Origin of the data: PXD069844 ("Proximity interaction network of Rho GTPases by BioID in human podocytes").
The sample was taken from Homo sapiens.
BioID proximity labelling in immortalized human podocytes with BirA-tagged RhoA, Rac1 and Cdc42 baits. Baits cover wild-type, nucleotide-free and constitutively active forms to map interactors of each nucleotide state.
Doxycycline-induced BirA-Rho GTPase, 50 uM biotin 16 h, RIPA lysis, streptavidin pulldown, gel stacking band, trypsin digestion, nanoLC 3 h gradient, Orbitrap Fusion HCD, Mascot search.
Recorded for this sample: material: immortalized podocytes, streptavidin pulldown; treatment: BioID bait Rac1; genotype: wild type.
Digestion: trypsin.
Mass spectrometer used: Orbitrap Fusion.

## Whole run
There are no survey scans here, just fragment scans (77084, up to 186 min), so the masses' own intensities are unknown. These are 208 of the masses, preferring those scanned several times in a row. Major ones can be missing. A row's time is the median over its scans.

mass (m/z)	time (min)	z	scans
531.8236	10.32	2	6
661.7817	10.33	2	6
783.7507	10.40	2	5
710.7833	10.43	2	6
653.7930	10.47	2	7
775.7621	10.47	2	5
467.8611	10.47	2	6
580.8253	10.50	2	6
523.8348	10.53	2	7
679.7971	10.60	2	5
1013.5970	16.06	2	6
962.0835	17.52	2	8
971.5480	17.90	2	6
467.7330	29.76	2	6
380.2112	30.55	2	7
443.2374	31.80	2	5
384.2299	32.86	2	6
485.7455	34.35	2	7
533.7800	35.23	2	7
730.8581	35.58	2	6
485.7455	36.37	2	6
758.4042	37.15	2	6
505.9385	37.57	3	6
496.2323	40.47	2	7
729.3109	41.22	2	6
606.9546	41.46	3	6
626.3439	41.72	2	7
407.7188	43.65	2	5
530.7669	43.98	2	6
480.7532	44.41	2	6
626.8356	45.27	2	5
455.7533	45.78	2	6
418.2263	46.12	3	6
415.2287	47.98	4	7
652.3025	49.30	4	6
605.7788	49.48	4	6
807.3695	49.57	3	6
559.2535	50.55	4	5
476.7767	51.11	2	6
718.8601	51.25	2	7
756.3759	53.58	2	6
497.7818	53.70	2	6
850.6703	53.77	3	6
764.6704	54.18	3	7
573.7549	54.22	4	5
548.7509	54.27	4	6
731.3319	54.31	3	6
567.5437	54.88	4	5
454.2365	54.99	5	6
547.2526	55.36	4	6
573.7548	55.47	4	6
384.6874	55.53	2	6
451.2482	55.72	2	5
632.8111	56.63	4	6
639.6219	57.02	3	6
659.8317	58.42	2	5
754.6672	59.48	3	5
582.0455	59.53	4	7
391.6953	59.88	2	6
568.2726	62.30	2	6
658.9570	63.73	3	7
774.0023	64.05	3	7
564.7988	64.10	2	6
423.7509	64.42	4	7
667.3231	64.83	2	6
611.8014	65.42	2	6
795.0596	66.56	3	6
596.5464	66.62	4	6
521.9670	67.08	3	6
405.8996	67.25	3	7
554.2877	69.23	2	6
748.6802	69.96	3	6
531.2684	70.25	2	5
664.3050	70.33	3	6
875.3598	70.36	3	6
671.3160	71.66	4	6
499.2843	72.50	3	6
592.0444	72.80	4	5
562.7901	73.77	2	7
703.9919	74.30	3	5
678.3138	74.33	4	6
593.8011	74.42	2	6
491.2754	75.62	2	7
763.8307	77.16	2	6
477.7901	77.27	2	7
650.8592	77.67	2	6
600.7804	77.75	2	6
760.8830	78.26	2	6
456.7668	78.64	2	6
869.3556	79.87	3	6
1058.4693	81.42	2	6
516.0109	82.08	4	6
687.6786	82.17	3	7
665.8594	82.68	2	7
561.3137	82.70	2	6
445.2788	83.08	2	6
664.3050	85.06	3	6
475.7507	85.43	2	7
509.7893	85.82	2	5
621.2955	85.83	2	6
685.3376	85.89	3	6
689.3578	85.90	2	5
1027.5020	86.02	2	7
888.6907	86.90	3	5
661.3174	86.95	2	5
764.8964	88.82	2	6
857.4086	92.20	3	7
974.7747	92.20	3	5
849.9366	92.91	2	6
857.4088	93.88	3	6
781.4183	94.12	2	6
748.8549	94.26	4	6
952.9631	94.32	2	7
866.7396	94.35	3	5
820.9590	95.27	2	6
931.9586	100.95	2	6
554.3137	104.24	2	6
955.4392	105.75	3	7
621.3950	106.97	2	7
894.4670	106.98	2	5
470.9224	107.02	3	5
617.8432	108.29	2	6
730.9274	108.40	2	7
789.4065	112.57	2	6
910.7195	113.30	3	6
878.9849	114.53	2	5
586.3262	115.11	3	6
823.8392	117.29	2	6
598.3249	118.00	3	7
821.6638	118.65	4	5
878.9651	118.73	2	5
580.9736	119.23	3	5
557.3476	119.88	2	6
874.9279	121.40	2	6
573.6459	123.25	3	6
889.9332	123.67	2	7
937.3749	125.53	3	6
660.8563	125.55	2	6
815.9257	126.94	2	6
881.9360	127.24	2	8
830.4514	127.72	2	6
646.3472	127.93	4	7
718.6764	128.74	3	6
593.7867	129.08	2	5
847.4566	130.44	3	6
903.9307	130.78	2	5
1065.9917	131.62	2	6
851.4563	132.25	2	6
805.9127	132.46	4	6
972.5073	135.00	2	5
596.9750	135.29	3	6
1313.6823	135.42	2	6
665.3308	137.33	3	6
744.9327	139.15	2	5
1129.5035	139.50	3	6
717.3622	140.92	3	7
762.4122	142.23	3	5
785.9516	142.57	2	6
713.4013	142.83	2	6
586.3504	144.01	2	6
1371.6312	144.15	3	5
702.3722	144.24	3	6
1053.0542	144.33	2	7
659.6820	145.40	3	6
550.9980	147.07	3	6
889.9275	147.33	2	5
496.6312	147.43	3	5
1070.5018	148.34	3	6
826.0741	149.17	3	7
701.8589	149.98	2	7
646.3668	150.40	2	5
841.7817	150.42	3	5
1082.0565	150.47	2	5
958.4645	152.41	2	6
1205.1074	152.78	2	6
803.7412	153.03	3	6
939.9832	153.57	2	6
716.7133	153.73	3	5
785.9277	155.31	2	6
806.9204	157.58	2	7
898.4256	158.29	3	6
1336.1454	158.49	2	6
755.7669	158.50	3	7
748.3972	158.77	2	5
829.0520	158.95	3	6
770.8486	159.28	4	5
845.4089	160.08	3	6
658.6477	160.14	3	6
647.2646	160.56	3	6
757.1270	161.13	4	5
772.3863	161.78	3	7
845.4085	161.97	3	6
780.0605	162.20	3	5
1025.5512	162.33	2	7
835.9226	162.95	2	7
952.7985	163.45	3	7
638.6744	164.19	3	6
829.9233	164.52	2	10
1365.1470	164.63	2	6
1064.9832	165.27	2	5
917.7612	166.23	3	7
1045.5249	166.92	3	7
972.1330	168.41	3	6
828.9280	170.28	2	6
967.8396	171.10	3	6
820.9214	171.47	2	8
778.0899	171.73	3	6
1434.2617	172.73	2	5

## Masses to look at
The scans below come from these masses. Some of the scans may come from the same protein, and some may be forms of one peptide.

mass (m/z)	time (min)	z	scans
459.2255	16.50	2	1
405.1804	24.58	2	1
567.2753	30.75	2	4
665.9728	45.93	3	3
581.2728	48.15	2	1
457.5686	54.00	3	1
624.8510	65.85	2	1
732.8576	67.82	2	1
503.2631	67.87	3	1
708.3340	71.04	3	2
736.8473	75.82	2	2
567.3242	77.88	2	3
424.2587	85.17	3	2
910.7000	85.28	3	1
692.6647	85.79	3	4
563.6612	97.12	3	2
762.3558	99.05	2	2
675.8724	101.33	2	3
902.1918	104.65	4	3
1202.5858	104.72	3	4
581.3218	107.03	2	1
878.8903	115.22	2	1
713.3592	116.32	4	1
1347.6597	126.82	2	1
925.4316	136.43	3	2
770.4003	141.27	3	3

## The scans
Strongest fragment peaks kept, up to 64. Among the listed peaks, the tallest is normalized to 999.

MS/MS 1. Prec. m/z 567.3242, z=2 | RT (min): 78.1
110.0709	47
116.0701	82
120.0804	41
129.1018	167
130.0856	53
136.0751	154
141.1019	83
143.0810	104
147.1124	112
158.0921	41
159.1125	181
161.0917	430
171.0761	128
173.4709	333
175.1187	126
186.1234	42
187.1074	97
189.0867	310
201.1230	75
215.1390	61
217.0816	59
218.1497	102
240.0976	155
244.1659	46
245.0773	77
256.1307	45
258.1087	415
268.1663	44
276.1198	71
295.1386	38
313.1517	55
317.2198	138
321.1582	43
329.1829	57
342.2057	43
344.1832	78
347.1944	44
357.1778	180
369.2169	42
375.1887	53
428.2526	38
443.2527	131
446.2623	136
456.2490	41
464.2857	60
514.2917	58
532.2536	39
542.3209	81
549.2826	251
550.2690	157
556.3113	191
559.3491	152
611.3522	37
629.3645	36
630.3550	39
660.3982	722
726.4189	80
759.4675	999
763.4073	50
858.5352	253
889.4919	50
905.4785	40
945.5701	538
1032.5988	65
Assignment: TSSVVTLEVAK
Confidence: 0.99
Could also be: none in contention
Protein: Afadin (AFDN, P55196)
Marked peaks: 759.4675 -> y7; 660.3982 -> y6; 945.5701 -> y9; 161.0917 -> a2; 258.1087 -> b3-H2O; 189.0867 -> b2; 858.5352 -> y8; 159.1125 -> int SV-CO; 357.1778 -> b4-H2O; 129.1018 -> y1-H2O; 559.3491 -> y5; 317.2198 -> y3; 446.2623 -> y4; 443.2527 -> int VTLE; 171.0761 -> b2-H2O; 147.1124 -> y1; 218.1497 -> y2; 187.1074 -> int SV; 542.3209 -> y5-NH3; 344.1832 -> int TLE; 201.1230 -> y2-NH3; 276.1198 -> b3; 1032.5988 -> y10; 215.1390 -> int TL; 464.2857 -> y9-H2O++; 375.1887 -> b4; 130.0856 -> y1-NH3; 347.1944 -> a4; 342.2057 -> int LEV; 456.2490 -> b5-H2O; 428.2526 -> y4-H2O

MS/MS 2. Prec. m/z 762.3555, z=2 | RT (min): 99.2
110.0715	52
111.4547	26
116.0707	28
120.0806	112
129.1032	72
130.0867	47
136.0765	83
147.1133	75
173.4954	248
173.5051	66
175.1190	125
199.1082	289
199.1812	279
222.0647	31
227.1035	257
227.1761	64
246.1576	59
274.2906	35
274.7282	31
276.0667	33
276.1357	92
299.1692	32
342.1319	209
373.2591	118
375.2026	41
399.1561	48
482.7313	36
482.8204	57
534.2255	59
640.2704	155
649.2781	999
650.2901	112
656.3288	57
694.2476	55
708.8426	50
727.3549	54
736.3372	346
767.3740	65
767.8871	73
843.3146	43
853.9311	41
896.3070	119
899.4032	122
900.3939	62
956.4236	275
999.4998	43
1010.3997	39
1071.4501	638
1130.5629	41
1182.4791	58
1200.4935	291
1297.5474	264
Assignment: LLPEDGYSC[Carboxymethyl]DVVR
Confidence: 0.99
Could also be: none in contention
Protein: Afadin (AFDN, P55196)
Marked peaks: 649.2781 -> y11++; 1071.4501 -> y9; 736.3372 -> y6; 1200.4935 -> y10; 199.1082 -> int PE-CO; 199.1812 -> a2; 956.4236 -> y8; 1297.5474 -> y11; 227.1035 -> int PE; 342.1319 -> int PED; 640.2704 -> y11-H2O++; 175.1190 -> y1; 899.4032 -> y7; 373.2591 -> y3; 136.0765 -> imm. Y; 227.1761 -> b2; 1182.4791 -> y10-H2O; 399.1561 -> int PEDG

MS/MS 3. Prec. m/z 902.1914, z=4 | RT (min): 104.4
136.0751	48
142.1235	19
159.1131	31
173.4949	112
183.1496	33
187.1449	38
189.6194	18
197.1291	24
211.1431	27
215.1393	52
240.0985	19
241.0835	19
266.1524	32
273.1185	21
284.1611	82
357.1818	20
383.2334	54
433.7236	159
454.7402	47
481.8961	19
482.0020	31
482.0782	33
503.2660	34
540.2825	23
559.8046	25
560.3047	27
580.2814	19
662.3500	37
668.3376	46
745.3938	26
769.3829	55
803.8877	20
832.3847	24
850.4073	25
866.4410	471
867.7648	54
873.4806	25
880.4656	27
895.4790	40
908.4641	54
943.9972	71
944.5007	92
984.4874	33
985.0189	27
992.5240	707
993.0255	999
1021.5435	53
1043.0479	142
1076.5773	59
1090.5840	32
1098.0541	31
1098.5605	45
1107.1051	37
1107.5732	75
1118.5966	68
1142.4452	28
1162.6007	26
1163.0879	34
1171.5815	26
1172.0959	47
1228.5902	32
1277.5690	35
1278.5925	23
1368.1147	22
Assignment: ITSVSTGNLC[Carboxymethyl]TEEQTPPPRPEAYPIPTQTYTR
Confidence: 0.90
Could also be: none in contention
Protein: Afadin (AFDN, P55196)
Marked peaks: 993.0255 -> y17++ isotope; 992.5240 -> y17++; 866.4410 -> y7; 433.7236 -> y7++; 1043.0479 -> y18++; 944.5007 -> y16++ isotope; 284.1611 -> b3-H2O; 943.9972 -> y16++; 1076.5773 -> y9; 769.3829 -> y6; 383.2334 -> b4-H2O; 215.1393 -> b2; 136.0751 -> imm. Y; 668.3376 -> y5; 1098.5605 -> y19-NH3++; 895.4790 -> y15++; 187.1449 -> a2; 1163.0879 -> y20-NH3++; 183.1496 -> int PI-CO; 1098.0541 -> y19-H2O++; 211.1431 -> int PI; 1162.6007 -> y20-H2O++; 1171.5815 -> y20++; 873.4806 -> b9; 197.1291 -> b2-H2O; 540.2825 -> y4; 273.1185 -> int TGN

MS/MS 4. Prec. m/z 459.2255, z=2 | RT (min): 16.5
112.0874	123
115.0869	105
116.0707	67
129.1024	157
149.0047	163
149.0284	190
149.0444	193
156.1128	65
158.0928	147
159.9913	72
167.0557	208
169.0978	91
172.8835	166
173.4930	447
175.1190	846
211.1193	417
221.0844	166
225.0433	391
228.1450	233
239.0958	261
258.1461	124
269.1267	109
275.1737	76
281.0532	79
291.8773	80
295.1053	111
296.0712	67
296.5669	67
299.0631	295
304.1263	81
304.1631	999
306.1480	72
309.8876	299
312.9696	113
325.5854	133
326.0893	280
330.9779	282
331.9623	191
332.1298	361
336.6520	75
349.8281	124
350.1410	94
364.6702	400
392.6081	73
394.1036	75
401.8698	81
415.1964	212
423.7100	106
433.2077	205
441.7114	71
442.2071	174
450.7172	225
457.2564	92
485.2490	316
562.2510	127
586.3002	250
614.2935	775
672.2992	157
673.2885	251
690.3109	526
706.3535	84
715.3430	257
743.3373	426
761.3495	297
Assignment: ARQEEER
Confidence: 0.99
Could also be: none in contention
Protein: Afadin (AFDN, P55196)
Marked peaks: 304.1631 -> y2; 175.1190 -> y1; 614.2935 -> b5; 690.3109 -> y5; 743.3373 -> b6; 211.1193 -> b2-NH3; 485.2490 -> b4; 715.3430 -> a6; 673.2885 -> y5-NH3; 586.3002 -> a5; 228.1450 -> b2; 450.7172 -> prec-NH3++; 415.1964 -> y3-H2O; 433.2077 -> y3; 672.2992 -> y5-H2O; 158.0928 -> y1-NH3; 562.2510 -> y4; 112.0874 -> imm. R-NH3; 423.7100 -> y6++; 457.2564 -> a4; 336.6520 -> y5-H2O++

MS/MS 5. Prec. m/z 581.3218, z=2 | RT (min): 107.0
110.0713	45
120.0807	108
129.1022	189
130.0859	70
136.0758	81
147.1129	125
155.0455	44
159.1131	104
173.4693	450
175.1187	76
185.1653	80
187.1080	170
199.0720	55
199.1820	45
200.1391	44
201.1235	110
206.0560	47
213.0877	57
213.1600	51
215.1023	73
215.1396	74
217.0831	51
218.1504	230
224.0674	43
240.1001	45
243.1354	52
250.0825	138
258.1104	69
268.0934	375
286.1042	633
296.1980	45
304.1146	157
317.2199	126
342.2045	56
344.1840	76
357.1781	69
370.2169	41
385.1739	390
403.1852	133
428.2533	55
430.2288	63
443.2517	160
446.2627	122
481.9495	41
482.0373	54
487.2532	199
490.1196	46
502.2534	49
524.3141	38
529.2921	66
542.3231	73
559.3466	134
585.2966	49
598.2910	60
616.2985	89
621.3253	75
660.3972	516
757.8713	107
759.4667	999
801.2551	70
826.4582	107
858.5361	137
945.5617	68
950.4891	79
Against scan 1, the neutral mass is about 28.00 Da heavier. The peaks in common include that scan's y2, y3, y4, y5, y6, y7, y8 and y9. Moved by the same mass: scan 1's b2 to 217.0831, b3 to 304.1146, b4 to 403.1852.
Assignment: [Formyl]-TSSVVTLEVAK
Confidence: 0.90
Could also be: none in contention
Protein: Afadin (AFDN, P55196)
Marked peaks: 759.4667 -> y7; 286.1042 -> b3-H2O; 660.3972 -> y6; 385.1739 -> b4-H2O; 218.1504 -> y2; 129.1022 -> y1-H2O; 187.1080 -> int SV; 443.2517 -> int VTLE; 304.1146 -> b3; 858.5361 -> y8; 559.3466 -> y5; 403.1852 -> b4; 317.2199 -> y3; 147.1129 -> y1; 446.2627 -> y4; 201.1235 -> y2-NH3; 159.1131 -> int SV-CO; 344.1840 -> int TLE; 215.1396 -> int TL; 542.3231 -> y5-NH3; 130.0859 -> y1-NH3; 945.5617 -> y9; 342.2045 -> int LEV; 199.0720 -> b2-H2O; 428.2533 -> y4-H2O; 243.1354 -> int LE; 217.0831 -> b2; 502.2534 -> b5; 585.2966 -> b6-H2O; 200.1391 -> y2-H2O

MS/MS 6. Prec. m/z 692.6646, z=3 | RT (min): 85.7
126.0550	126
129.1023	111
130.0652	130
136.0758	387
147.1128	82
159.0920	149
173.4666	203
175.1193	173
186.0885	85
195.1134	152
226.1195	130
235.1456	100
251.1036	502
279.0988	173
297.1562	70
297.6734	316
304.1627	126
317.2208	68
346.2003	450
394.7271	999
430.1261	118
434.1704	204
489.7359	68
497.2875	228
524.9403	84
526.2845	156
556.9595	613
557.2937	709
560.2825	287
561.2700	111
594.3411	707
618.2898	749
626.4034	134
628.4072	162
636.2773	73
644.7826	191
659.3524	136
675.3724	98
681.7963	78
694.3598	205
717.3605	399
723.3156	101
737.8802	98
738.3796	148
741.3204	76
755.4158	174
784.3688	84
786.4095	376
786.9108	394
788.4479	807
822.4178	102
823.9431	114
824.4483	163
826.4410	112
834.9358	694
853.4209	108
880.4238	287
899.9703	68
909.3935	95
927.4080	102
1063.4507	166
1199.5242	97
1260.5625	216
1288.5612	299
Assignment: unknown

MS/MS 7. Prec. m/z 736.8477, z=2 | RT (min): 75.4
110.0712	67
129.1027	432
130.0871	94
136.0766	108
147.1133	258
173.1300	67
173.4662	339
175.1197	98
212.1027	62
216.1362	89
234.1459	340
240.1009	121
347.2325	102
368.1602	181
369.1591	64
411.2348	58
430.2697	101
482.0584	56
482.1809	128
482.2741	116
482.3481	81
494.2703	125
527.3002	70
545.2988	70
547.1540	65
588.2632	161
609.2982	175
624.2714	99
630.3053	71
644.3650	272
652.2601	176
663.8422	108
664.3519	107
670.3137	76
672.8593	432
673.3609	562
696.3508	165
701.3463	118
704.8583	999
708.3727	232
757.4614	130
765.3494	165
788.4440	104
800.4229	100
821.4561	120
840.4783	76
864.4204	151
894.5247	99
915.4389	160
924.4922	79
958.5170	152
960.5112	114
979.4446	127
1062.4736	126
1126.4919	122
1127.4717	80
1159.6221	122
Assignment: [Gln->pyro-Glu]-QQQM[Oxidation]HIVDM[Oxidation]LSK
Confidence: 0.99
Could also be: none in contention
Protein: Afadin (AFDN, P55196)
Marked peaks: 704.8583 -> prec-CH4SO++; 129.1027 -> y1-H2O; 234.1459 -> y2; 147.1133 -> y1; 708.3727 -> y6; 368.1602 -> b3; 652.2601 -> b5; 609.2982 -> y5; 765.3494 -> b6; 588.2632 -> b5-CH4SO; 915.4389 -> b8-CH4SO; 958.5170 -> y8; 864.4204 -> b7; 979.4446 -> b8; 494.2703 -> y4; 1126.4919 -> b9; 240.1009 -> b2; 821.4561 -> y7; 701.3463 -> b6-CH4SO; 347.2325 -> y3; 430.2697 -> y4-CH4SO; 130.0871 -> y1-NH3; 216.1362 -> y2-H2O; 545.2988 -> y5-CH4SO; 110.0712 -> imm. H; 212.1027 -> a2; 411.2348 -> y7++

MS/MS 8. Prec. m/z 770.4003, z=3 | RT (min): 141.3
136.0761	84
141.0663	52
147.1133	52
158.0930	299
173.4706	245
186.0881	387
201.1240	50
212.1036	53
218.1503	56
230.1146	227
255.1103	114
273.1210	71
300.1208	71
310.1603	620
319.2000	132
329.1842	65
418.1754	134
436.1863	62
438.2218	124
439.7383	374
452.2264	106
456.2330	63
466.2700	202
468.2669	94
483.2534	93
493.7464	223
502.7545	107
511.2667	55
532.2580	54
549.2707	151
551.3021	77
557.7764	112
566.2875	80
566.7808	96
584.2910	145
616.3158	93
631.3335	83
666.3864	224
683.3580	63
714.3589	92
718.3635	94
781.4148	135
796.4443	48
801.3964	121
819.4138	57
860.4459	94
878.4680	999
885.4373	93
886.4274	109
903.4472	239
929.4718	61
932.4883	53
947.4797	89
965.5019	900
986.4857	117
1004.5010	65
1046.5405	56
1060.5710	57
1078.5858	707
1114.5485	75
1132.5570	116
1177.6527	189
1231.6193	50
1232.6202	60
Assignment: NASYLK[Biotin]TQVLSPDSLFTAK
Confidence: 0.90
Could also be: none in contention
Protein: Afadin (AFDN, P55196)
Marked peaks: 878.4680 -> y8; 965.5019 -> y9; 1078.5858 -> y10; 186.0881 -> b2; 439.7383 -> y8++; 158.0930 -> a2; 903.4472 -> b6; 230.1146 -> int TQ; 666.3864 -> y6; 493.7464 -> b7-H2O++; 466.2700 -> y4; 1177.6527 -> y11; 549.2707 -> b5; 584.2910 -> int K[Biotin]TQ; 781.4148 -> y7; 418.1754 -> b4-H2O; 319.2000 -> y3; 438.2218 -> int K[Biotin]T-H2O; 986.4857 -> b7-H2O; 1132.5570 -> b8; 255.1103 -> b3-H2O; 557.7764 -> b8-H2O++; 886.4274 -> b6-NH3; 502.7545 -> b7++; 452.2264 -> b6++; 566.7808 -> b8++; 718.3635 -> int SYLK[Biotin]; 468.2669 -> int LK[Biotin]; 483.2534 -> y9++; 616.3158 -> b9++; 885.4373 -> b6-H2O; 136.0761 -> imm. Y; 631.3335 -> int YLK[Biotin]; 1114.5485 -> b8-H2O; 273.1210 -> b3; 300.1208 -> int SPD; 1004.5010 -> b7; 329.1842 -> int TQV; 683.3580 -> int K[Biotin]TQV; 456.2330 -> int K[Biotin]T; 436.1863 -> b4; 1232.6202 -> b9 isotope; 1060.5710 -> y10-H2O; 218.1503 -> y2; 1046.5405 -> b17++; 212.1036 -> int TQ-H2O; 147.1133 -> y1; 201.1240 -> y2-NH3; 1231.6193 -> b9

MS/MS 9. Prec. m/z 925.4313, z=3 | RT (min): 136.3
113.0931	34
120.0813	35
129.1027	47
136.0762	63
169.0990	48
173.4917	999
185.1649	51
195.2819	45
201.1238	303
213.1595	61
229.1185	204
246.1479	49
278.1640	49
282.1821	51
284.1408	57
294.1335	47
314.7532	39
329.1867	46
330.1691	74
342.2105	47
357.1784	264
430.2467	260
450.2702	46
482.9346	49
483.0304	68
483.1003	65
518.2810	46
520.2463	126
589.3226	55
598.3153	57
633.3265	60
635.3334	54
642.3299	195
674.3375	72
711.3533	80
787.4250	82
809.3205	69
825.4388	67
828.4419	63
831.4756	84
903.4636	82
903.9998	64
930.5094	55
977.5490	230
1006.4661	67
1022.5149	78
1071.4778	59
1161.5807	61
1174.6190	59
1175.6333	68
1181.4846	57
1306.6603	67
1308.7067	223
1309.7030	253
Assignment: DLQYITVSKEELSSGDSLS[Phospho]PDPWK
Confidence: 0.90
Could also be: none in contention
Protein: Afadin (AFDN, P55196)
Marked peaks: 201.1238 -> a2; 357.1784 -> b3; 430.2467 -> y3; 229.1185 -> b2; 642.3299 -> y5; 520.2463 -> b4; 903.4636 -> b8-NH3; 711.3533 -> y6-H3PO4; 1022.5149 -> y19-H3PO4++; 330.1691 -> int ELS; 809.3205 -> y6; 1306.6603 -> b11; 136.0762 -> imm. Y; 633.3265 -> b5; 1071.4778 -> y19++; 1181.4846 -> y10; 129.1027 -> y1-H2O; 329.1867 -> a3

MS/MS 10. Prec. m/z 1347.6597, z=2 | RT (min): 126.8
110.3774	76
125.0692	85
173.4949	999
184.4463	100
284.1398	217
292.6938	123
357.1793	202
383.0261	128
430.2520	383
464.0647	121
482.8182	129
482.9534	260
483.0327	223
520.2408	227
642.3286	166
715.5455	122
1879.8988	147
Against scan 9, the neutral mass is about 79.97 Da lighter. The peaks in common include that scan's b3, b4, y3 and y5.
Assignment: DLQYITVSKEELSSGDSLSPDPWK
Confidence: 0.60
Could also be: anything else, 0.40
Protein: Afadin (AFDN, P55196), if the peptide is right
Marked peaks: 430.2520 -> y3; 520.2408 -> b4; 357.1793 -> b3; 642.3286 -> y5

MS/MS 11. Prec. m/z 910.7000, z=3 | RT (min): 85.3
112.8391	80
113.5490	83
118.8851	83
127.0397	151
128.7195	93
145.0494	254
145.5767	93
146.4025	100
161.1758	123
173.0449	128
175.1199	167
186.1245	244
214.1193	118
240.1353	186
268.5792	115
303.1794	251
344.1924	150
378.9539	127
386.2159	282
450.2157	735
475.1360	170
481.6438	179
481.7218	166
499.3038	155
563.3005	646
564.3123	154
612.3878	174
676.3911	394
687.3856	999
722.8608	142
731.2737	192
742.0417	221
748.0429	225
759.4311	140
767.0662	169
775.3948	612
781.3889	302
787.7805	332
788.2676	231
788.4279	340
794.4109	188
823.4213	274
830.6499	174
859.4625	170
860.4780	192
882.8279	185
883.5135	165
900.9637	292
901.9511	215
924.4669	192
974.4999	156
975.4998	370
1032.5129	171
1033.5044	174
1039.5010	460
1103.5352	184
Assignment: QKDEDDEEEEDDDVDTM[Oxidation]LIM[Oxidation]QR
Confidence: 0.90
Could also be: none in contention
Protein: Afadin (AFDN, P55196)
Marked peaks: 450.2157 -> y3; 563.3005 -> y4; 1039.5010 -> y8; 676.3911 -> y5; 975.4998 -> y8-CH4SO; 386.2159 -> y3-CH4SO; 823.4213 -> y6; 303.1794 -> y2; 788.2676 -> b13-NH3++; 924.4669 -> y7; 240.1353 -> b2-NH3; 612.3878 -> y5-CH4SO; 475.1360 -> int DEDD; 175.1199 -> y1; 499.3038 -> y4-CH4SO; 344.1924 -> a3

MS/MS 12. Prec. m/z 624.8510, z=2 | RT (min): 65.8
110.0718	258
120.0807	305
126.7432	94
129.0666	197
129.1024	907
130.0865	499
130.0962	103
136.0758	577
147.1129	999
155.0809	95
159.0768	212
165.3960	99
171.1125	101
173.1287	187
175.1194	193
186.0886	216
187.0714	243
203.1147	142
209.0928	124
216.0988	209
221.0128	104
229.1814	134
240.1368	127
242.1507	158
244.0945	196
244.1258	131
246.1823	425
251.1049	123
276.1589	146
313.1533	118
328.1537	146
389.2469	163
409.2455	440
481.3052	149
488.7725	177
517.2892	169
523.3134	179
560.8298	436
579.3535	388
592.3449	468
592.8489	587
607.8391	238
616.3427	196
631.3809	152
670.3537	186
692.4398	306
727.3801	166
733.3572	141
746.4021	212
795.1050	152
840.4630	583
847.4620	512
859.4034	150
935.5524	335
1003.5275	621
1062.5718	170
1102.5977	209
Assignment: GAGQDKLGIYVK
Confidence: 0.99
Could also be: none in contention
Protein: Afadin (AFDN, P55196)
Marked peaks: 147.1129 -> y1; 129.1024 -> y1-H2O; 1003.5275 -> b10; 840.4630 -> b9; 136.0758 -> imm. Y; 130.0865 -> y1-NH3; 409.2455 -> y3; 560.8298 -> y10++; 246.1823 -> y2; 579.3535 -> y5; 935.5524 -> y8; 692.4398 -> y6; 186.0886 -> b3; 216.0988 -> int QD-CO; 1102.5977 -> b11; 129.0666 -> b2; 616.3427 -> prec-NH3++; 244.0945 -> int QD; 670.3537 -> b7; 523.3134 -> y9-H2O++; 727.3801 -> b8; 171.1125 -> int LG

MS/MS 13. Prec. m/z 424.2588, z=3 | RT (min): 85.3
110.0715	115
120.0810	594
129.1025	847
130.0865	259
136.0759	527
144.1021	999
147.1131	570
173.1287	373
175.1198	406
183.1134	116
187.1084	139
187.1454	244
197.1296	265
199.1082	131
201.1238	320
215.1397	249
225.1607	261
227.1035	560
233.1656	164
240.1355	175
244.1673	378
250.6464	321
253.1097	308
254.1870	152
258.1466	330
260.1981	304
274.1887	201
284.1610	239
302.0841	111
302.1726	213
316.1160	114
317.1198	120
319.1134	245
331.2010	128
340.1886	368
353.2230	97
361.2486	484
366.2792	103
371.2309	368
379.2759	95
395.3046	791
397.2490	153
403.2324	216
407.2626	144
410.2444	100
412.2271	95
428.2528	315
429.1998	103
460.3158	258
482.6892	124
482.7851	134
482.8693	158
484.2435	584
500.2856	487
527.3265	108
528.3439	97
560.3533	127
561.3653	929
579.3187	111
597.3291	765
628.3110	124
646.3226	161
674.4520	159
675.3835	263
Assignment: KEPEIITVTLK
Confidence: 0.99
Could also be: none in contention
Protein: Afadin (AFDN, P55196)
Marked peaks: 561.3653 -> y5; 129.1025 -> y1-H2O; 597.3291 -> b5; 484.2435 -> b4; 147.1131 -> y1; 361.2486 -> y3; 340.1886 -> int PEI; 258.1466 -> b2; 260.1981 -> y2; 130.0865 -> y1-NH3; 460.3158 -> y4; 284.1610 -> int TVT-H2O; 302.1726 -> int TVT; 240.1355 -> b2-H2O; 674.4520 -> y6; 579.3187 -> b5-H2O

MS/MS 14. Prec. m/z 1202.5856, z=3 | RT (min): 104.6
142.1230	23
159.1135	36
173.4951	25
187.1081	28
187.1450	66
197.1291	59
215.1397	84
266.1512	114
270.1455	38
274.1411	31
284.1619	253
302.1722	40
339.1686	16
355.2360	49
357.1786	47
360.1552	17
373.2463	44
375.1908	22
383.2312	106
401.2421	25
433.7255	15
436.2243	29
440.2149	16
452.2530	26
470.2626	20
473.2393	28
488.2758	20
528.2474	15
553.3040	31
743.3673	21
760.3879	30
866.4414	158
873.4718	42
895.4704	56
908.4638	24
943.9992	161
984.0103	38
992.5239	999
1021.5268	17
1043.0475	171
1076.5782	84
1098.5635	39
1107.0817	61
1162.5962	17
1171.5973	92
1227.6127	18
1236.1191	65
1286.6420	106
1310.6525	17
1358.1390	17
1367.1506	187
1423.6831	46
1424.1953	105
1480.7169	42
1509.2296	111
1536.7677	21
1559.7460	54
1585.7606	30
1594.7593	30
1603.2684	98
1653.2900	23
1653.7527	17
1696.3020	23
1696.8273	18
The same neutral mass as scan 3, at another charge and at about the same time. Recurring here: that scan's y7, y7++, y9, y15++, y16++, y17++, y18++ and y20++.
Assignment: ITSVSTGNLC[Carboxymethyl]TEEQTPPPRPEAYPIPTQTYTR
Confidence: 0.99
Could also be: none in contention
Protein: Afadin (AFDN, P55196)
Marked peaks: 992.5239 -> y17++; 284.1619 -> b3-H2O; 1367.1506 -> y23++; 1043.0475 -> y18++; 943.9992 -> y16++; 866.4414 -> y7; 1509.2296 -> y26++; 383.2312 -> b4-H2O; 1286.6420 -> y22++; 1424.1953 -> y24++ isotope; 1603.2684 -> y28++; 1171.5973 -> y20++; 215.1397 -> b2; 1076.5782 -> y9; 187.1450 -> a2; 1236.1191 -> y21++; 1107.0817 -> y19++; 197.1291 -> b2-H2O; 895.4704 -> y15++; 1559.7460 -> y27++; 1423.6831 -> y24++; 373.2463 -> a4; 873.4718 -> b9; 1480.7169 -> y25++; 302.1722 -> b3; 1098.5635 -> y19-NH3++; 984.0103 -> y17-NH3++; 159.1135 -> int SV-CO; 274.1411 -> int SVS; 760.3879 -> b8; 1594.7593 -> y28-NH3++; 187.1081 -> int SV; 401.2421 -> b4; 375.1908 -> int TSVS; 1536.7677 -> y13; 743.3673 -> b8-NH3; 470.2626 -> b5-H2O; 488.2758 -> b5; 1227.6127 -> y21-NH3++; 1358.1390 -> y23-H2O++; 1162.5962 -> y20-H2O++; 360.1552 -> int STGN; 433.7255 -> y7++

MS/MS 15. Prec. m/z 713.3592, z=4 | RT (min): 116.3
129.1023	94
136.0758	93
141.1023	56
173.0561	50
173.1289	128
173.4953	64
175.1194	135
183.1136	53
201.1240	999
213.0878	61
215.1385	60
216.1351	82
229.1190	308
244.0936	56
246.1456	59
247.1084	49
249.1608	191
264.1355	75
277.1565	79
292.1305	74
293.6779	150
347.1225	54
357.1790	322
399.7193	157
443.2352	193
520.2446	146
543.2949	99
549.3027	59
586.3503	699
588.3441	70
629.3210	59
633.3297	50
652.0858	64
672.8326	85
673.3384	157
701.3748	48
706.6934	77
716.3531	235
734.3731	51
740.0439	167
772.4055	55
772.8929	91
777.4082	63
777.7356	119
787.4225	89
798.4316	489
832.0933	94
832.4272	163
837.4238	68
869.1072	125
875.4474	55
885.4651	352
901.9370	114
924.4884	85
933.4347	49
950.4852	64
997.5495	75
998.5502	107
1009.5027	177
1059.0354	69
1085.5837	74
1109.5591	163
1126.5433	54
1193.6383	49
Compared with scan 9, the neutral mass is about 76.14 Da heavier. Shared peaks include scan 9's b2, b3, b4 and b5. Shifted by that mass, divided by the ion's charge: scan 9's y6 to 885.4651 (y7 here), y19++ to 1109.5591 (y20++ here).
Assignment: DLQYITVSKEELSSGDSLSPDPWKR
Confidence: 0.99
Could also be: none in contention
Protein: Afadin (AFDN, P55196)
Marked peaks: 201.1240 -> a2; 586.3503 -> y4; 798.4316 -> y6; 885.4651 -> y7; 357.1790 -> b3; 229.1190 -> b2; 716.3531 -> y13++; 443.2352 -> y7++; 249.1608 -> int YI-CO; 1009.5027 -> y18++; 740.0439 -> y20+++; 832.4272 -> y22+++ isotope; 1109.5591 -> y20++; 399.7193 -> y6++; 673.3384 -> y18+++; 293.6779 -> y4++; 520.2446 -> b4; 175.1194 -> y1; 777.7356 -> y21+++; 901.9370 -> y16++; 998.5502 -> y8; 543.2949 -> y9++; 832.0933 -> y22+++; 136.0758 -> imm. Y; 772.8929 -> y14++; 672.8326 -> y12++; 216.1351 -> int SK; 277.1565 -> int YI; 264.1355 -> int QY-CO; 292.1305 -> int QY; 1085.5837 -> y9; 1059.0354 -> y19++; 837.4238 -> y15++; 213.0878 -> int PD; 215.1385 -> int IT; 629.3210 -> y11++; 347.1225 -> int SSGD; 734.3731 -> b6; 633.3297 -> b5; 173.0561 -> int GD; 701.3748 -> y5

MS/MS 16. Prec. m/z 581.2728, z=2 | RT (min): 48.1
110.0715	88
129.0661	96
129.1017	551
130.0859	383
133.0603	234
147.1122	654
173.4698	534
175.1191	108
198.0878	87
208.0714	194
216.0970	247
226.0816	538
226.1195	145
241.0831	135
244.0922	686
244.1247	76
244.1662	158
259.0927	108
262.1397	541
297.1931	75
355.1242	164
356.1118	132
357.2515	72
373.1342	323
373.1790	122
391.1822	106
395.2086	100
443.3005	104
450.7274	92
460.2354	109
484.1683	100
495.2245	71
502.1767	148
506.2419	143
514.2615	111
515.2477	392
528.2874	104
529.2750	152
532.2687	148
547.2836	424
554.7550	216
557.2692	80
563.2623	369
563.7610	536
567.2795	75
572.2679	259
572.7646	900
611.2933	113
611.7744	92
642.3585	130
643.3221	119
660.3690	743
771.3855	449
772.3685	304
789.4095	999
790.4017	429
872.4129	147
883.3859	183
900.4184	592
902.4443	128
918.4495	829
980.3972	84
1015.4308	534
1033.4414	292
Assignment: [Formyl]-SQEELREDK
Confidence: 0.90
Could also be: none in contention
Protein: Afadin (AFDN, P55196)
Marked peaks: 789.4095 -> y6; 572.7646 -> prec-NH3++; 918.4495 -> y7; 660.3690 -> y5; 244.0922 -> b2; 147.1122 -> y1; 129.1017 -> y1-H2O; 262.1397 -> y2; 226.0816 -> b2-H2O; 1015.4308 -> b8; 547.2836 -> y4; 515.2477 -> y8-NH3++; 130.0859 -> y1-NH3; 373.1342 -> b3; 572.2679 -> prec-H2O++; 216.0970 -> a2; 883.3859 -> b7-NH3; 355.1242 -> b3-H2O; 529.2750 -> y4-H2O; 502.1767 -> b4; 241.0831 -> int EE-H2O; 356.1118 -> b3-NH3; 642.3585 -> y5-H2O; 514.2615 -> int LRED; 259.0927 -> int EE; 391.1822 -> y3; 395.2086 -> y6++; 484.1683 -> b4-H2O; 450.7274 -> y7-H2O++

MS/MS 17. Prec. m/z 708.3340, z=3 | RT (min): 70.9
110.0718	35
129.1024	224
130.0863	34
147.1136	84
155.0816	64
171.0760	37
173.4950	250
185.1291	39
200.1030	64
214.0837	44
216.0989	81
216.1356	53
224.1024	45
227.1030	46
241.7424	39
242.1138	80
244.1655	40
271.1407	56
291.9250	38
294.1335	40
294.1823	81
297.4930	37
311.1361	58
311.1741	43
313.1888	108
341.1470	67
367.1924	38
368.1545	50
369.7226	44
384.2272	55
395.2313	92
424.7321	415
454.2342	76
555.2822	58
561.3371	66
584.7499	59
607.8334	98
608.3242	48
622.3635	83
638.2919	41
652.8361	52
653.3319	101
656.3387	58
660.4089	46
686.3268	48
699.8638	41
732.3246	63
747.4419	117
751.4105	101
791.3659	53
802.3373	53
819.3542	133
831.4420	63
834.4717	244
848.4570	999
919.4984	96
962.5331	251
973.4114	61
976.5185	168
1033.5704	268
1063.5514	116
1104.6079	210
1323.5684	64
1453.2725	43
Assignment: SKSQDADSPGSSGAPENLTFK
Confidence: 0.99
Could also be: none in contention
Protein: Afadin (AFDN, P55196)
Marked peaks: 848.4570 -> y7; 424.7321 -> y7++; 129.1024 -> y1-H2O; 976.5185 -> y9; 819.3542 -> b8; 1063.5514 -> y10; 751.4105 -> y6; 919.4984 -> y8; 395.2313 -> y3; 147.1136 -> y1; 622.3635 -> y5; 216.0989 -> int SQ; 294.1823 -> y2; 242.1138 -> int SPG; 454.2342 -> int PENL; 341.1470 -> int PEN; 155.0816 -> int PG; 732.3246 -> b7; 831.4420 -> y7-NH3; 555.2822 -> int PENLT; 802.3373 -> b8-NH3; 216.1356 -> b2; 652.8361 -> y13++; 227.1030 -> int PE; 224.1024 -> int SPG-H2O; 130.0863 -> y1-NH3

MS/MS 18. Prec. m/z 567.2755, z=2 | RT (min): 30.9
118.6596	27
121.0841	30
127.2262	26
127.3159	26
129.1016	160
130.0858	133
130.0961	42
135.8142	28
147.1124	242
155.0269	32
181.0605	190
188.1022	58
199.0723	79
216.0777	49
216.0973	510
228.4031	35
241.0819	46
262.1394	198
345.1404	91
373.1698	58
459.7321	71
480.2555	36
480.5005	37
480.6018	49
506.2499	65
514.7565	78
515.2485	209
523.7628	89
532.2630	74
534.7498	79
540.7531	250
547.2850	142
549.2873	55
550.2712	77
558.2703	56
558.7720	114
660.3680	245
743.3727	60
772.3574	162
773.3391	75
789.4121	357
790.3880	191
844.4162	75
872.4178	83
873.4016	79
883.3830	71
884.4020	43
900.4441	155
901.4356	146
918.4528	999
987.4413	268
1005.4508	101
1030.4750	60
Against scan 16, this peptide measures about 27.99 Da lighter. Shared peaks include scan 16's y1, y2, y4, y5, y6 and y7. Shifted by that mass: scan 16's b2 to 216.0973, b3 to 345.1404, b8 to 987.4413.
Assignment: SQEELREDK
Confidence: 0.99
Could also be: none in contention
Protein: Afadin (AFDN, P55196)
Marked peaks: 918.4528 -> y7; 216.0973 -> b2; 789.4121 -> y6; 987.4413 -> b8; 660.3680 -> y5; 147.1124 -> y1; 515.2485 -> y8-NH3++; 262.1394 -> y2; 129.1016 -> y1-H2O; 900.4441 -> y7-H2O; 901.4356 -> y7-NH3; 547.2850 -> y4; 130.0858 -> y1-NH3; 558.7720 -> prec-NH3++; 345.1404 -> b3; 523.7628 -> y8++; 872.4178 -> b7; 199.0723 -> b2-NH3; 514.7565 -> y8-H2O++; 844.4162 -> a7; 459.7321 -> y7++; 743.3727 -> b6; 373.1698 -> y3-H2O; 188.1022 -> a2; 558.2703 -> prec-H2O++

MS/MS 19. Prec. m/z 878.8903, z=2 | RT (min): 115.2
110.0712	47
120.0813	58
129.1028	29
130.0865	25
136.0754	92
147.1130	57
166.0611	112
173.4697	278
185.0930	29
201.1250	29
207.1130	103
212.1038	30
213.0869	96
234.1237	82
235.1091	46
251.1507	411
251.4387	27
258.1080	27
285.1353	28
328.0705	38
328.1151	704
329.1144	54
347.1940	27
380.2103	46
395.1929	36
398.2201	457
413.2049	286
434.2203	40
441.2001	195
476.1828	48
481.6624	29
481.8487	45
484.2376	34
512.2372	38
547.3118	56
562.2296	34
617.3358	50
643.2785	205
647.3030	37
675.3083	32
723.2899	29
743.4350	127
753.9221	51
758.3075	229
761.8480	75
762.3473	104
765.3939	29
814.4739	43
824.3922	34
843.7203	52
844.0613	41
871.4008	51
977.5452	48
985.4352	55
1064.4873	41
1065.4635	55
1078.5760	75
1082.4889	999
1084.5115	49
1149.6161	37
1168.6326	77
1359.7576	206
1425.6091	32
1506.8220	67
Assignment: YAPDDIPNIN[Deamidated]STC[Carboxymethyl]FK
Confidence: 0.99
Could also be: none in contention
Protein: Afadin (AFDN, P55196)
Marked peaks: 1082.4889 -> y9; 328.1151 -> int PDD; 758.3075 -> y6; 643.2785 -> y5; 441.2001 -> int PDDI; 762.3473 -> y13++ isotope; 207.1130 -> a2; 136.0754 -> imm. Y; 761.8480 -> y13++; 120.0813 -> imm. F; 147.1130 -> y1; 1065.4635 -> y9-NH3; 985.4352 -> y8; 871.4008 -> y7; 235.1091 -> b2; 1064.4873 -> y9-H2O; 647.3030 -> y11-NH3++; 675.3083 -> b6; 1425.6091 -> y12; 129.1028 -> y1-H2O; 130.0865 -> y1-NH3

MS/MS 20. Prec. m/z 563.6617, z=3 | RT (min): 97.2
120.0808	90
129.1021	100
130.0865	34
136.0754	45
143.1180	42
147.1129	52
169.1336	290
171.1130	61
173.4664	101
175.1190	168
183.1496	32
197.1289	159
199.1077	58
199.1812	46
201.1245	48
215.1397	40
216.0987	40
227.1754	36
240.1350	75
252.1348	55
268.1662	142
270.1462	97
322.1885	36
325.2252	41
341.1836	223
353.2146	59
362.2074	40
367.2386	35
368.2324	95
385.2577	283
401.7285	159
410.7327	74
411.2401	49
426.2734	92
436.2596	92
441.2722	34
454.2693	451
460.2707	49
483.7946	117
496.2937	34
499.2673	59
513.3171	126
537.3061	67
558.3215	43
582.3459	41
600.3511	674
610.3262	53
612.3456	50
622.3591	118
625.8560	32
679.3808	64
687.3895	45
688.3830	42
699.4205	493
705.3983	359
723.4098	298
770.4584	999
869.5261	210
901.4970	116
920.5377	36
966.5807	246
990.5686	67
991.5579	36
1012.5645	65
Assignment: TPAAIPATPVAVSQPIR
Confidence: 0.98
Could also be: none in contention
Protein: Afadin (AFDN, P55196)
Marked peaks: 770.4584 -> y7; 600.3511 -> y5; 699.4205 -> y6; 454.2693 -> b5; 705.3983 -> b8-H2O; 723.4098 -> b8; 169.1336 -> int PV-CO; 385.2577 -> y3; 966.5807 -> y9; 341.1836 -> b4; 869.5261 -> y8; 175.1190 -> y1; 197.1289 -> int PV; 268.1662 -> int PVA; 513.3171 -> y4; 622.3591 -> b7; 483.7946 -> y9++; 270.1462 -> b3; 368.2324 -> y3-NH3; 436.2596 -> b5-H2O; 426.2734 -> a5; 240.1350 -> int PAA; 990.5686 -> b11; 537.3061 -> int PATPVA; 171.1130 -> a2; 199.1077 -> b2; 252.1348 -> b3-H2O; 582.3459 -> y5-H2O; 216.0987 -> int SQ; 367.2386 -> int PVAV; 496.2937 -> y4-NH3

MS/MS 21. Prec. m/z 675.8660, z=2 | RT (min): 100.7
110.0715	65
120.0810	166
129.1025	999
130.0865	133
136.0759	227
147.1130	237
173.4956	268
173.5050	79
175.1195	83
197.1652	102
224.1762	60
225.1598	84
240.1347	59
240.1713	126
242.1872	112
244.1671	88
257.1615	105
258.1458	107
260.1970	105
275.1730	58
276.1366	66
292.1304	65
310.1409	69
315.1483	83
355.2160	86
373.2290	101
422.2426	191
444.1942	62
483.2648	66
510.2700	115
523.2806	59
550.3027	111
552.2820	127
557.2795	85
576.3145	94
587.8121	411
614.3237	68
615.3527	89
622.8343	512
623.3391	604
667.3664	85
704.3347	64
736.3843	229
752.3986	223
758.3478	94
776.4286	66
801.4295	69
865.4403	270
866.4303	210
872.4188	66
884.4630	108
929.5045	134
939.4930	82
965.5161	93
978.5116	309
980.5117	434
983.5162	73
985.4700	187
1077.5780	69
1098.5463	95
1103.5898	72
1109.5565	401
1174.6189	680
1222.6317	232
Assignment: KLMLEWQFQK
Confidence: 0.99
Could also be: none in contention
Protein: Afadin (AFDN, P55196)
Marked peaks: 129.1025 -> y1-H2O; 1109.5565 -> y8; 978.5116 -> y7; 865.4403 -> y6; 147.1130 -> y1; 1222.6317 -> y9; 736.3843 -> y5; 422.2426 -> y3; 120.0810 -> imm. F; 929.5045 -> b7; 130.0865 -> y1-NH3; 242.1872 -> b2; 550.3027 -> y4; 258.1458 -> y2-NH3; 257.1615 -> y2-H2O; 373.2290 -> b3; 615.3527 -> b5; 355.2160 -> b3-H2O; 667.3664 -> prec-NH3++; 225.1598 -> b2-NH3; 801.4295 -> b6; 224.1762 -> b2-H2O; 275.1730 -> y2

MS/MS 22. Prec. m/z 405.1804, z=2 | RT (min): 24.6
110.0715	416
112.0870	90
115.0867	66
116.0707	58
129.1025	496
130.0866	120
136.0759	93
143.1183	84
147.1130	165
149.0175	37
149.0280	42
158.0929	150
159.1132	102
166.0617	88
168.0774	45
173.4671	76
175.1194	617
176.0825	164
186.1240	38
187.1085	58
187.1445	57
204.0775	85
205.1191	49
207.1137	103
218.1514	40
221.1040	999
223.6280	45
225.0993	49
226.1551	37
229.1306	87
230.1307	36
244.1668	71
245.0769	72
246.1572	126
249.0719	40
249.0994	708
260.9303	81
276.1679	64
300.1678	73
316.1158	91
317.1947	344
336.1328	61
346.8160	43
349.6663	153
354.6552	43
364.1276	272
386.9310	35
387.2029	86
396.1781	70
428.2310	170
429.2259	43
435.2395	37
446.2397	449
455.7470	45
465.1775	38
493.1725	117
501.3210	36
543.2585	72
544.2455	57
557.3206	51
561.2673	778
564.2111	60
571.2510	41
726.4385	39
Assignment: [Gln->pyro-Glu]-QHDEAAR
Confidence: 0.99
Could also be: none in contention
Protein: Afadin (AFDN, P55196)
Marked peaks: 221.1040 -> a2; 561.2673 -> y5; 249.0994 -> b2; 175.1194 -> y1; 446.2397 -> y4; 110.0715 -> imm. H; 317.1947 -> y3; 364.1276 -> b3; 428.2310 -> y4-H2O; 349.6663 -> y6++; 158.0929 -> y1-NH3; 246.1572 -> y2; 493.1725 -> b4; 316.1158 -> int DEA; 112.0870 -> imm. R-NH3; 229.1306 -> y2-NH3; 300.1678 -> y3-NH3; 245.0769 -> int DE; 543.2585 -> y5-H2O; 396.1781 -> prec-H2O++; 336.1328 -> a3; 564.2111 -> b5; 544.2455 -> y5-NH3; 465.1775 -> a4

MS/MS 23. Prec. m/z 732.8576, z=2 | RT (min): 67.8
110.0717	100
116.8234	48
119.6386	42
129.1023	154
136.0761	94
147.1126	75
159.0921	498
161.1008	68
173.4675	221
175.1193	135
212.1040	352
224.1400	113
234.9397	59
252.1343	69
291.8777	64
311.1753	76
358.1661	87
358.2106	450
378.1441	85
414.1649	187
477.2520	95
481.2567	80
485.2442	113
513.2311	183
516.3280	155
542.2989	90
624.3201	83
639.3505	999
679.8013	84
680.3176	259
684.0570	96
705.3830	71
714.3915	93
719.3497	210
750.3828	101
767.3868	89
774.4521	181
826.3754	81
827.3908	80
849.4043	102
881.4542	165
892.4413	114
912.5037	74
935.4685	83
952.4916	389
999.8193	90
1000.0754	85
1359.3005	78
Assignment: [Formyl]-SSPNVANQPPSPGGK
Confidence: 0.75
Could also be: SS[Formyl]PNVANQPPSPGGK, 0.05; S[Formyl]SPNVANQPPSPGGK, 0.05
Protein: Afadin (AFDN, P55196)
Marked peaks (best match): 639.3505 -> y7; 358.2106 -> y4; 952.4916 -> y10; 212.1040 -> int PGG; 414.1649 -> b4; 513.2311 -> b5; 881.4542 -> y9; 129.1023 -> y1-H2O; 750.3828 -> y8-NH3; 542.2989 -> y6; 935.4685 -> y10-NH3; 826.3754 -> b8; 311.1753 -> y7-H2O++; 147.1126 -> y1

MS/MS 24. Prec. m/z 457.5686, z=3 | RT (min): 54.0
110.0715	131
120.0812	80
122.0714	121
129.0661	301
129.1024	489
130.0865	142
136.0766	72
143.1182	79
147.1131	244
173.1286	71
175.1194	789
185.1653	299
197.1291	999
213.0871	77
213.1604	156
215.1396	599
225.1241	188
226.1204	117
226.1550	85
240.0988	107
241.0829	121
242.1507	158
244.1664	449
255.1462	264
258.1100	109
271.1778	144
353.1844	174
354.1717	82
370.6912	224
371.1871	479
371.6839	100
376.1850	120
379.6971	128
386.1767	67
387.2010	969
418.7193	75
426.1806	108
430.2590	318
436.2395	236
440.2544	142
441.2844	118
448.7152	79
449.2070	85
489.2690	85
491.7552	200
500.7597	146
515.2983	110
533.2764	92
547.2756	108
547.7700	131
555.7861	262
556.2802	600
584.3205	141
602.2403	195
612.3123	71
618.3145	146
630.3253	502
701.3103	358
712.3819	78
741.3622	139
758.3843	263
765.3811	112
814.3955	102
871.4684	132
Assignment: EIQELQS[Formyl]KPDR
Confidence: 0.90
Could also be: none in contention
Protein: Afadin (AFDN, P55196)
Marked peaks: 387.2010 -> y3; 175.1194 -> y1; 556.2802 -> y9-NH3++; 215.1396 -> a2; 630.3253 -> y5; 371.1871 -> y6-NH3++; 758.3843 -> y6; 555.7861 -> y9-H2O++; 436.2395 -> y7++; 370.6912 -> y6-H2O++; 491.7552 -> y8-H2O++; 225.1241 -> b2-H2O; 353.1844 -> b3-H2O; 242.1507 -> int IQ; 500.7597 -> y8++; 741.3622 -> y6-NH3; 871.4684 -> y7; 379.6971 -> y6++; 515.2983 -> y4; 258.1100 -> int QE; 240.0988 -> int QE-H2O; 226.1550 -> int KP; 354.1717 -> b3-NH3; 213.0871 -> int PD; 612.3123 -> y5-H2O

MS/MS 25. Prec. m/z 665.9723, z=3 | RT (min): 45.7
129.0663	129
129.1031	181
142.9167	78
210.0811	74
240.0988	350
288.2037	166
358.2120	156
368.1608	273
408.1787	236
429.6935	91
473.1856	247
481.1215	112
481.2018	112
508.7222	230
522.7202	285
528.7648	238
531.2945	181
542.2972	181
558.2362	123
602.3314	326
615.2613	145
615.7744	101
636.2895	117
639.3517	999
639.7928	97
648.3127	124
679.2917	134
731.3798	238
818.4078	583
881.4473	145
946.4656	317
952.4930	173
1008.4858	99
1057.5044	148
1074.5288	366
Assignment: ADHRSS[Phospho]PNVANQPPSPGGK
Confidence: 0.70
Could also be: ADHRS[Phospho]SPNVANQPPSPGGK, 0.15
Protein: Afadin (AFDN, P55196)
Marked peaks (best match): 639.3517 -> y7; 522.7202 -> b9++; 473.1856 -> b8++; 129.1031 -> y1-H2O; 542.2972 -> y6; 952.4930 -> y10; 358.2120 -> y4; 881.4473 -> y9; 615.2613 -> b11++; 679.2917 -> b12++; 558.2362 -> b10++; 636.2895 -> b6-H3PO4

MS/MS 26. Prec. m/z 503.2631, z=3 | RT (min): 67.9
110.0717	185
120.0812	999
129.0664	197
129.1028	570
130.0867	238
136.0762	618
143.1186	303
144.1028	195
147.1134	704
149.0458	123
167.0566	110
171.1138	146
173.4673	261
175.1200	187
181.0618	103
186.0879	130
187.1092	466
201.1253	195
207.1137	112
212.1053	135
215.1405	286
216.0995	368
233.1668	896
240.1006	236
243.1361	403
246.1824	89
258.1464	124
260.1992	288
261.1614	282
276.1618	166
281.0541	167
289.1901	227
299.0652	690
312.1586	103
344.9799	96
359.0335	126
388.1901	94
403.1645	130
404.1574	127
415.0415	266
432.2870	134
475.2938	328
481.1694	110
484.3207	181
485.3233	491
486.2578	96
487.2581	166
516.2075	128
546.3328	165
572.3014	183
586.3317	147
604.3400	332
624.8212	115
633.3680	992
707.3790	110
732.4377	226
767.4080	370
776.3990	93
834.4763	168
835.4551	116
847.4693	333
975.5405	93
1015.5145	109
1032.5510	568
Assignment: LFSQGQDVSNK[Carboxymethyl]VK
Confidence: 0.75
Could also be: anything else, 0.25
Protein: Afadin (AFDN, P55196), if the peptide is right
Marked peaks: 120.0812 -> imm. F; 633.3680 -> y5; 233.1668 -> a2; 147.1134 -> y1; 129.1028 -> y1-H2O; 1032.5510 -> y9; 847.4693 -> y7; 261.1614 -> b2; 130.0867 -> y1-NH3; 732.4377 -> y6; 572.3014 -> y10-NH3++; 487.2581 -> int VSNK[Carboxymethyl]; 546.3328 -> y4; 432.2870 -> y3; 1015.5145 -> y9-NH3; 388.1901 -> int SNK[Carboxymethyl]; 975.5405 -> y8; 246.1824 -> y2

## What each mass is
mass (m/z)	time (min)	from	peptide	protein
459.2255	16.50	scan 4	ARQEEER	AFDN
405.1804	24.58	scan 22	[Gln->pyro-Glu]-QHDEAAR	AFDN
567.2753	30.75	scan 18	SQEELREDK	AFDN
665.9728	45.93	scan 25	ADHRSS[Phospho]PNVANQPPSPGGK (site uncertain)	AFDN
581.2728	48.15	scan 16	[Formyl]-SQEELREDK	AFDN
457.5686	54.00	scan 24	EIQELQS[Formyl]KPDR	AFDN
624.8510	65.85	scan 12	GAGQDKLGIYVK	AFDN
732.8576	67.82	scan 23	[Formyl]-SSPNVANQPPSPGGK (site uncertain)	AFDN
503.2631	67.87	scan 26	LFSQGQDVSNK[Carboxymethyl]VK (uncertain)	AFDN, if the peptide is right
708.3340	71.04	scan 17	SKSQDADSPGSSGAPENLTFK	AFDN
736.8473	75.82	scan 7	[Gln->pyro-Glu]-QQQM[Oxidation]HIVDM[Oxidation]LSK	AFDN
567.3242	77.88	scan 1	TSSVVTLEVAK	AFDN
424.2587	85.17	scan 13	KEPEIITVTLK	AFDN
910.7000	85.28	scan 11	QKDEDDEEEEDDDVDTM[Oxidation]LIM[Oxidation]QR	AFDN
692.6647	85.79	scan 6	unassigned	-
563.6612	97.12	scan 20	TPAAIPATPVAVSQPIR	AFDN
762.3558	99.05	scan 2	LLPEDGYSC[Carboxymethyl]DVVR	AFDN
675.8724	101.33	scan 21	KLMLEWQFQK	AFDN
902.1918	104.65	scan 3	ITSVSTGNLC[Carboxymethyl]TEEQTPPPRPEAYPIPTQTYTR	AFDN
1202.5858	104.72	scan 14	ITSVSTGNLC[Carboxymethyl]TEEQTPPPRPEAYPIPTQTYTR	AFDN
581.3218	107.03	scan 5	[Formyl]-TSSVVTLEVAK	AFDN
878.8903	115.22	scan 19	YAPDDIPNIN[Deamidated]STC[Carboxymethyl]FK	AFDN
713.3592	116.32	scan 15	DLQYITVSKEELSSGDSLSPDPWKR	AFDN
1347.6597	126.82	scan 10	DLQYITVSKEELSSGDSLSPDPWK (uncertain)	AFDN, if the peptide is right
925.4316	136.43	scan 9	DLQYITVSKEELSSGDSLS[Phospho]PDPWK	AFDN
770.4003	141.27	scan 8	NASYLK[Biotin]TQVLSPDSLFTAK	AFDN

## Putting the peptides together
- Scans 1, 2, 3, 4, 5, 7, 8, 9, 11, 12, 13, 14, 15, 16, 17, 18, 19, 20, 21, 22, 23, 24 and 25: 20 peptides of Afadin (AFDN, P55196). These scans cover residues 858-872, 934-946, 1003-1013, 1027-1038, 1081-1091, 1168-1186, 1197-1228, 1275-1283, 1345-1361, 1494-1518, 1527-1549, 1559-1568, 1575-1596, 1628-1634, 1667-1673, 1711-1729 and 1772-1792 of its 1824 residues. Scans 10 and 26 may belong here too.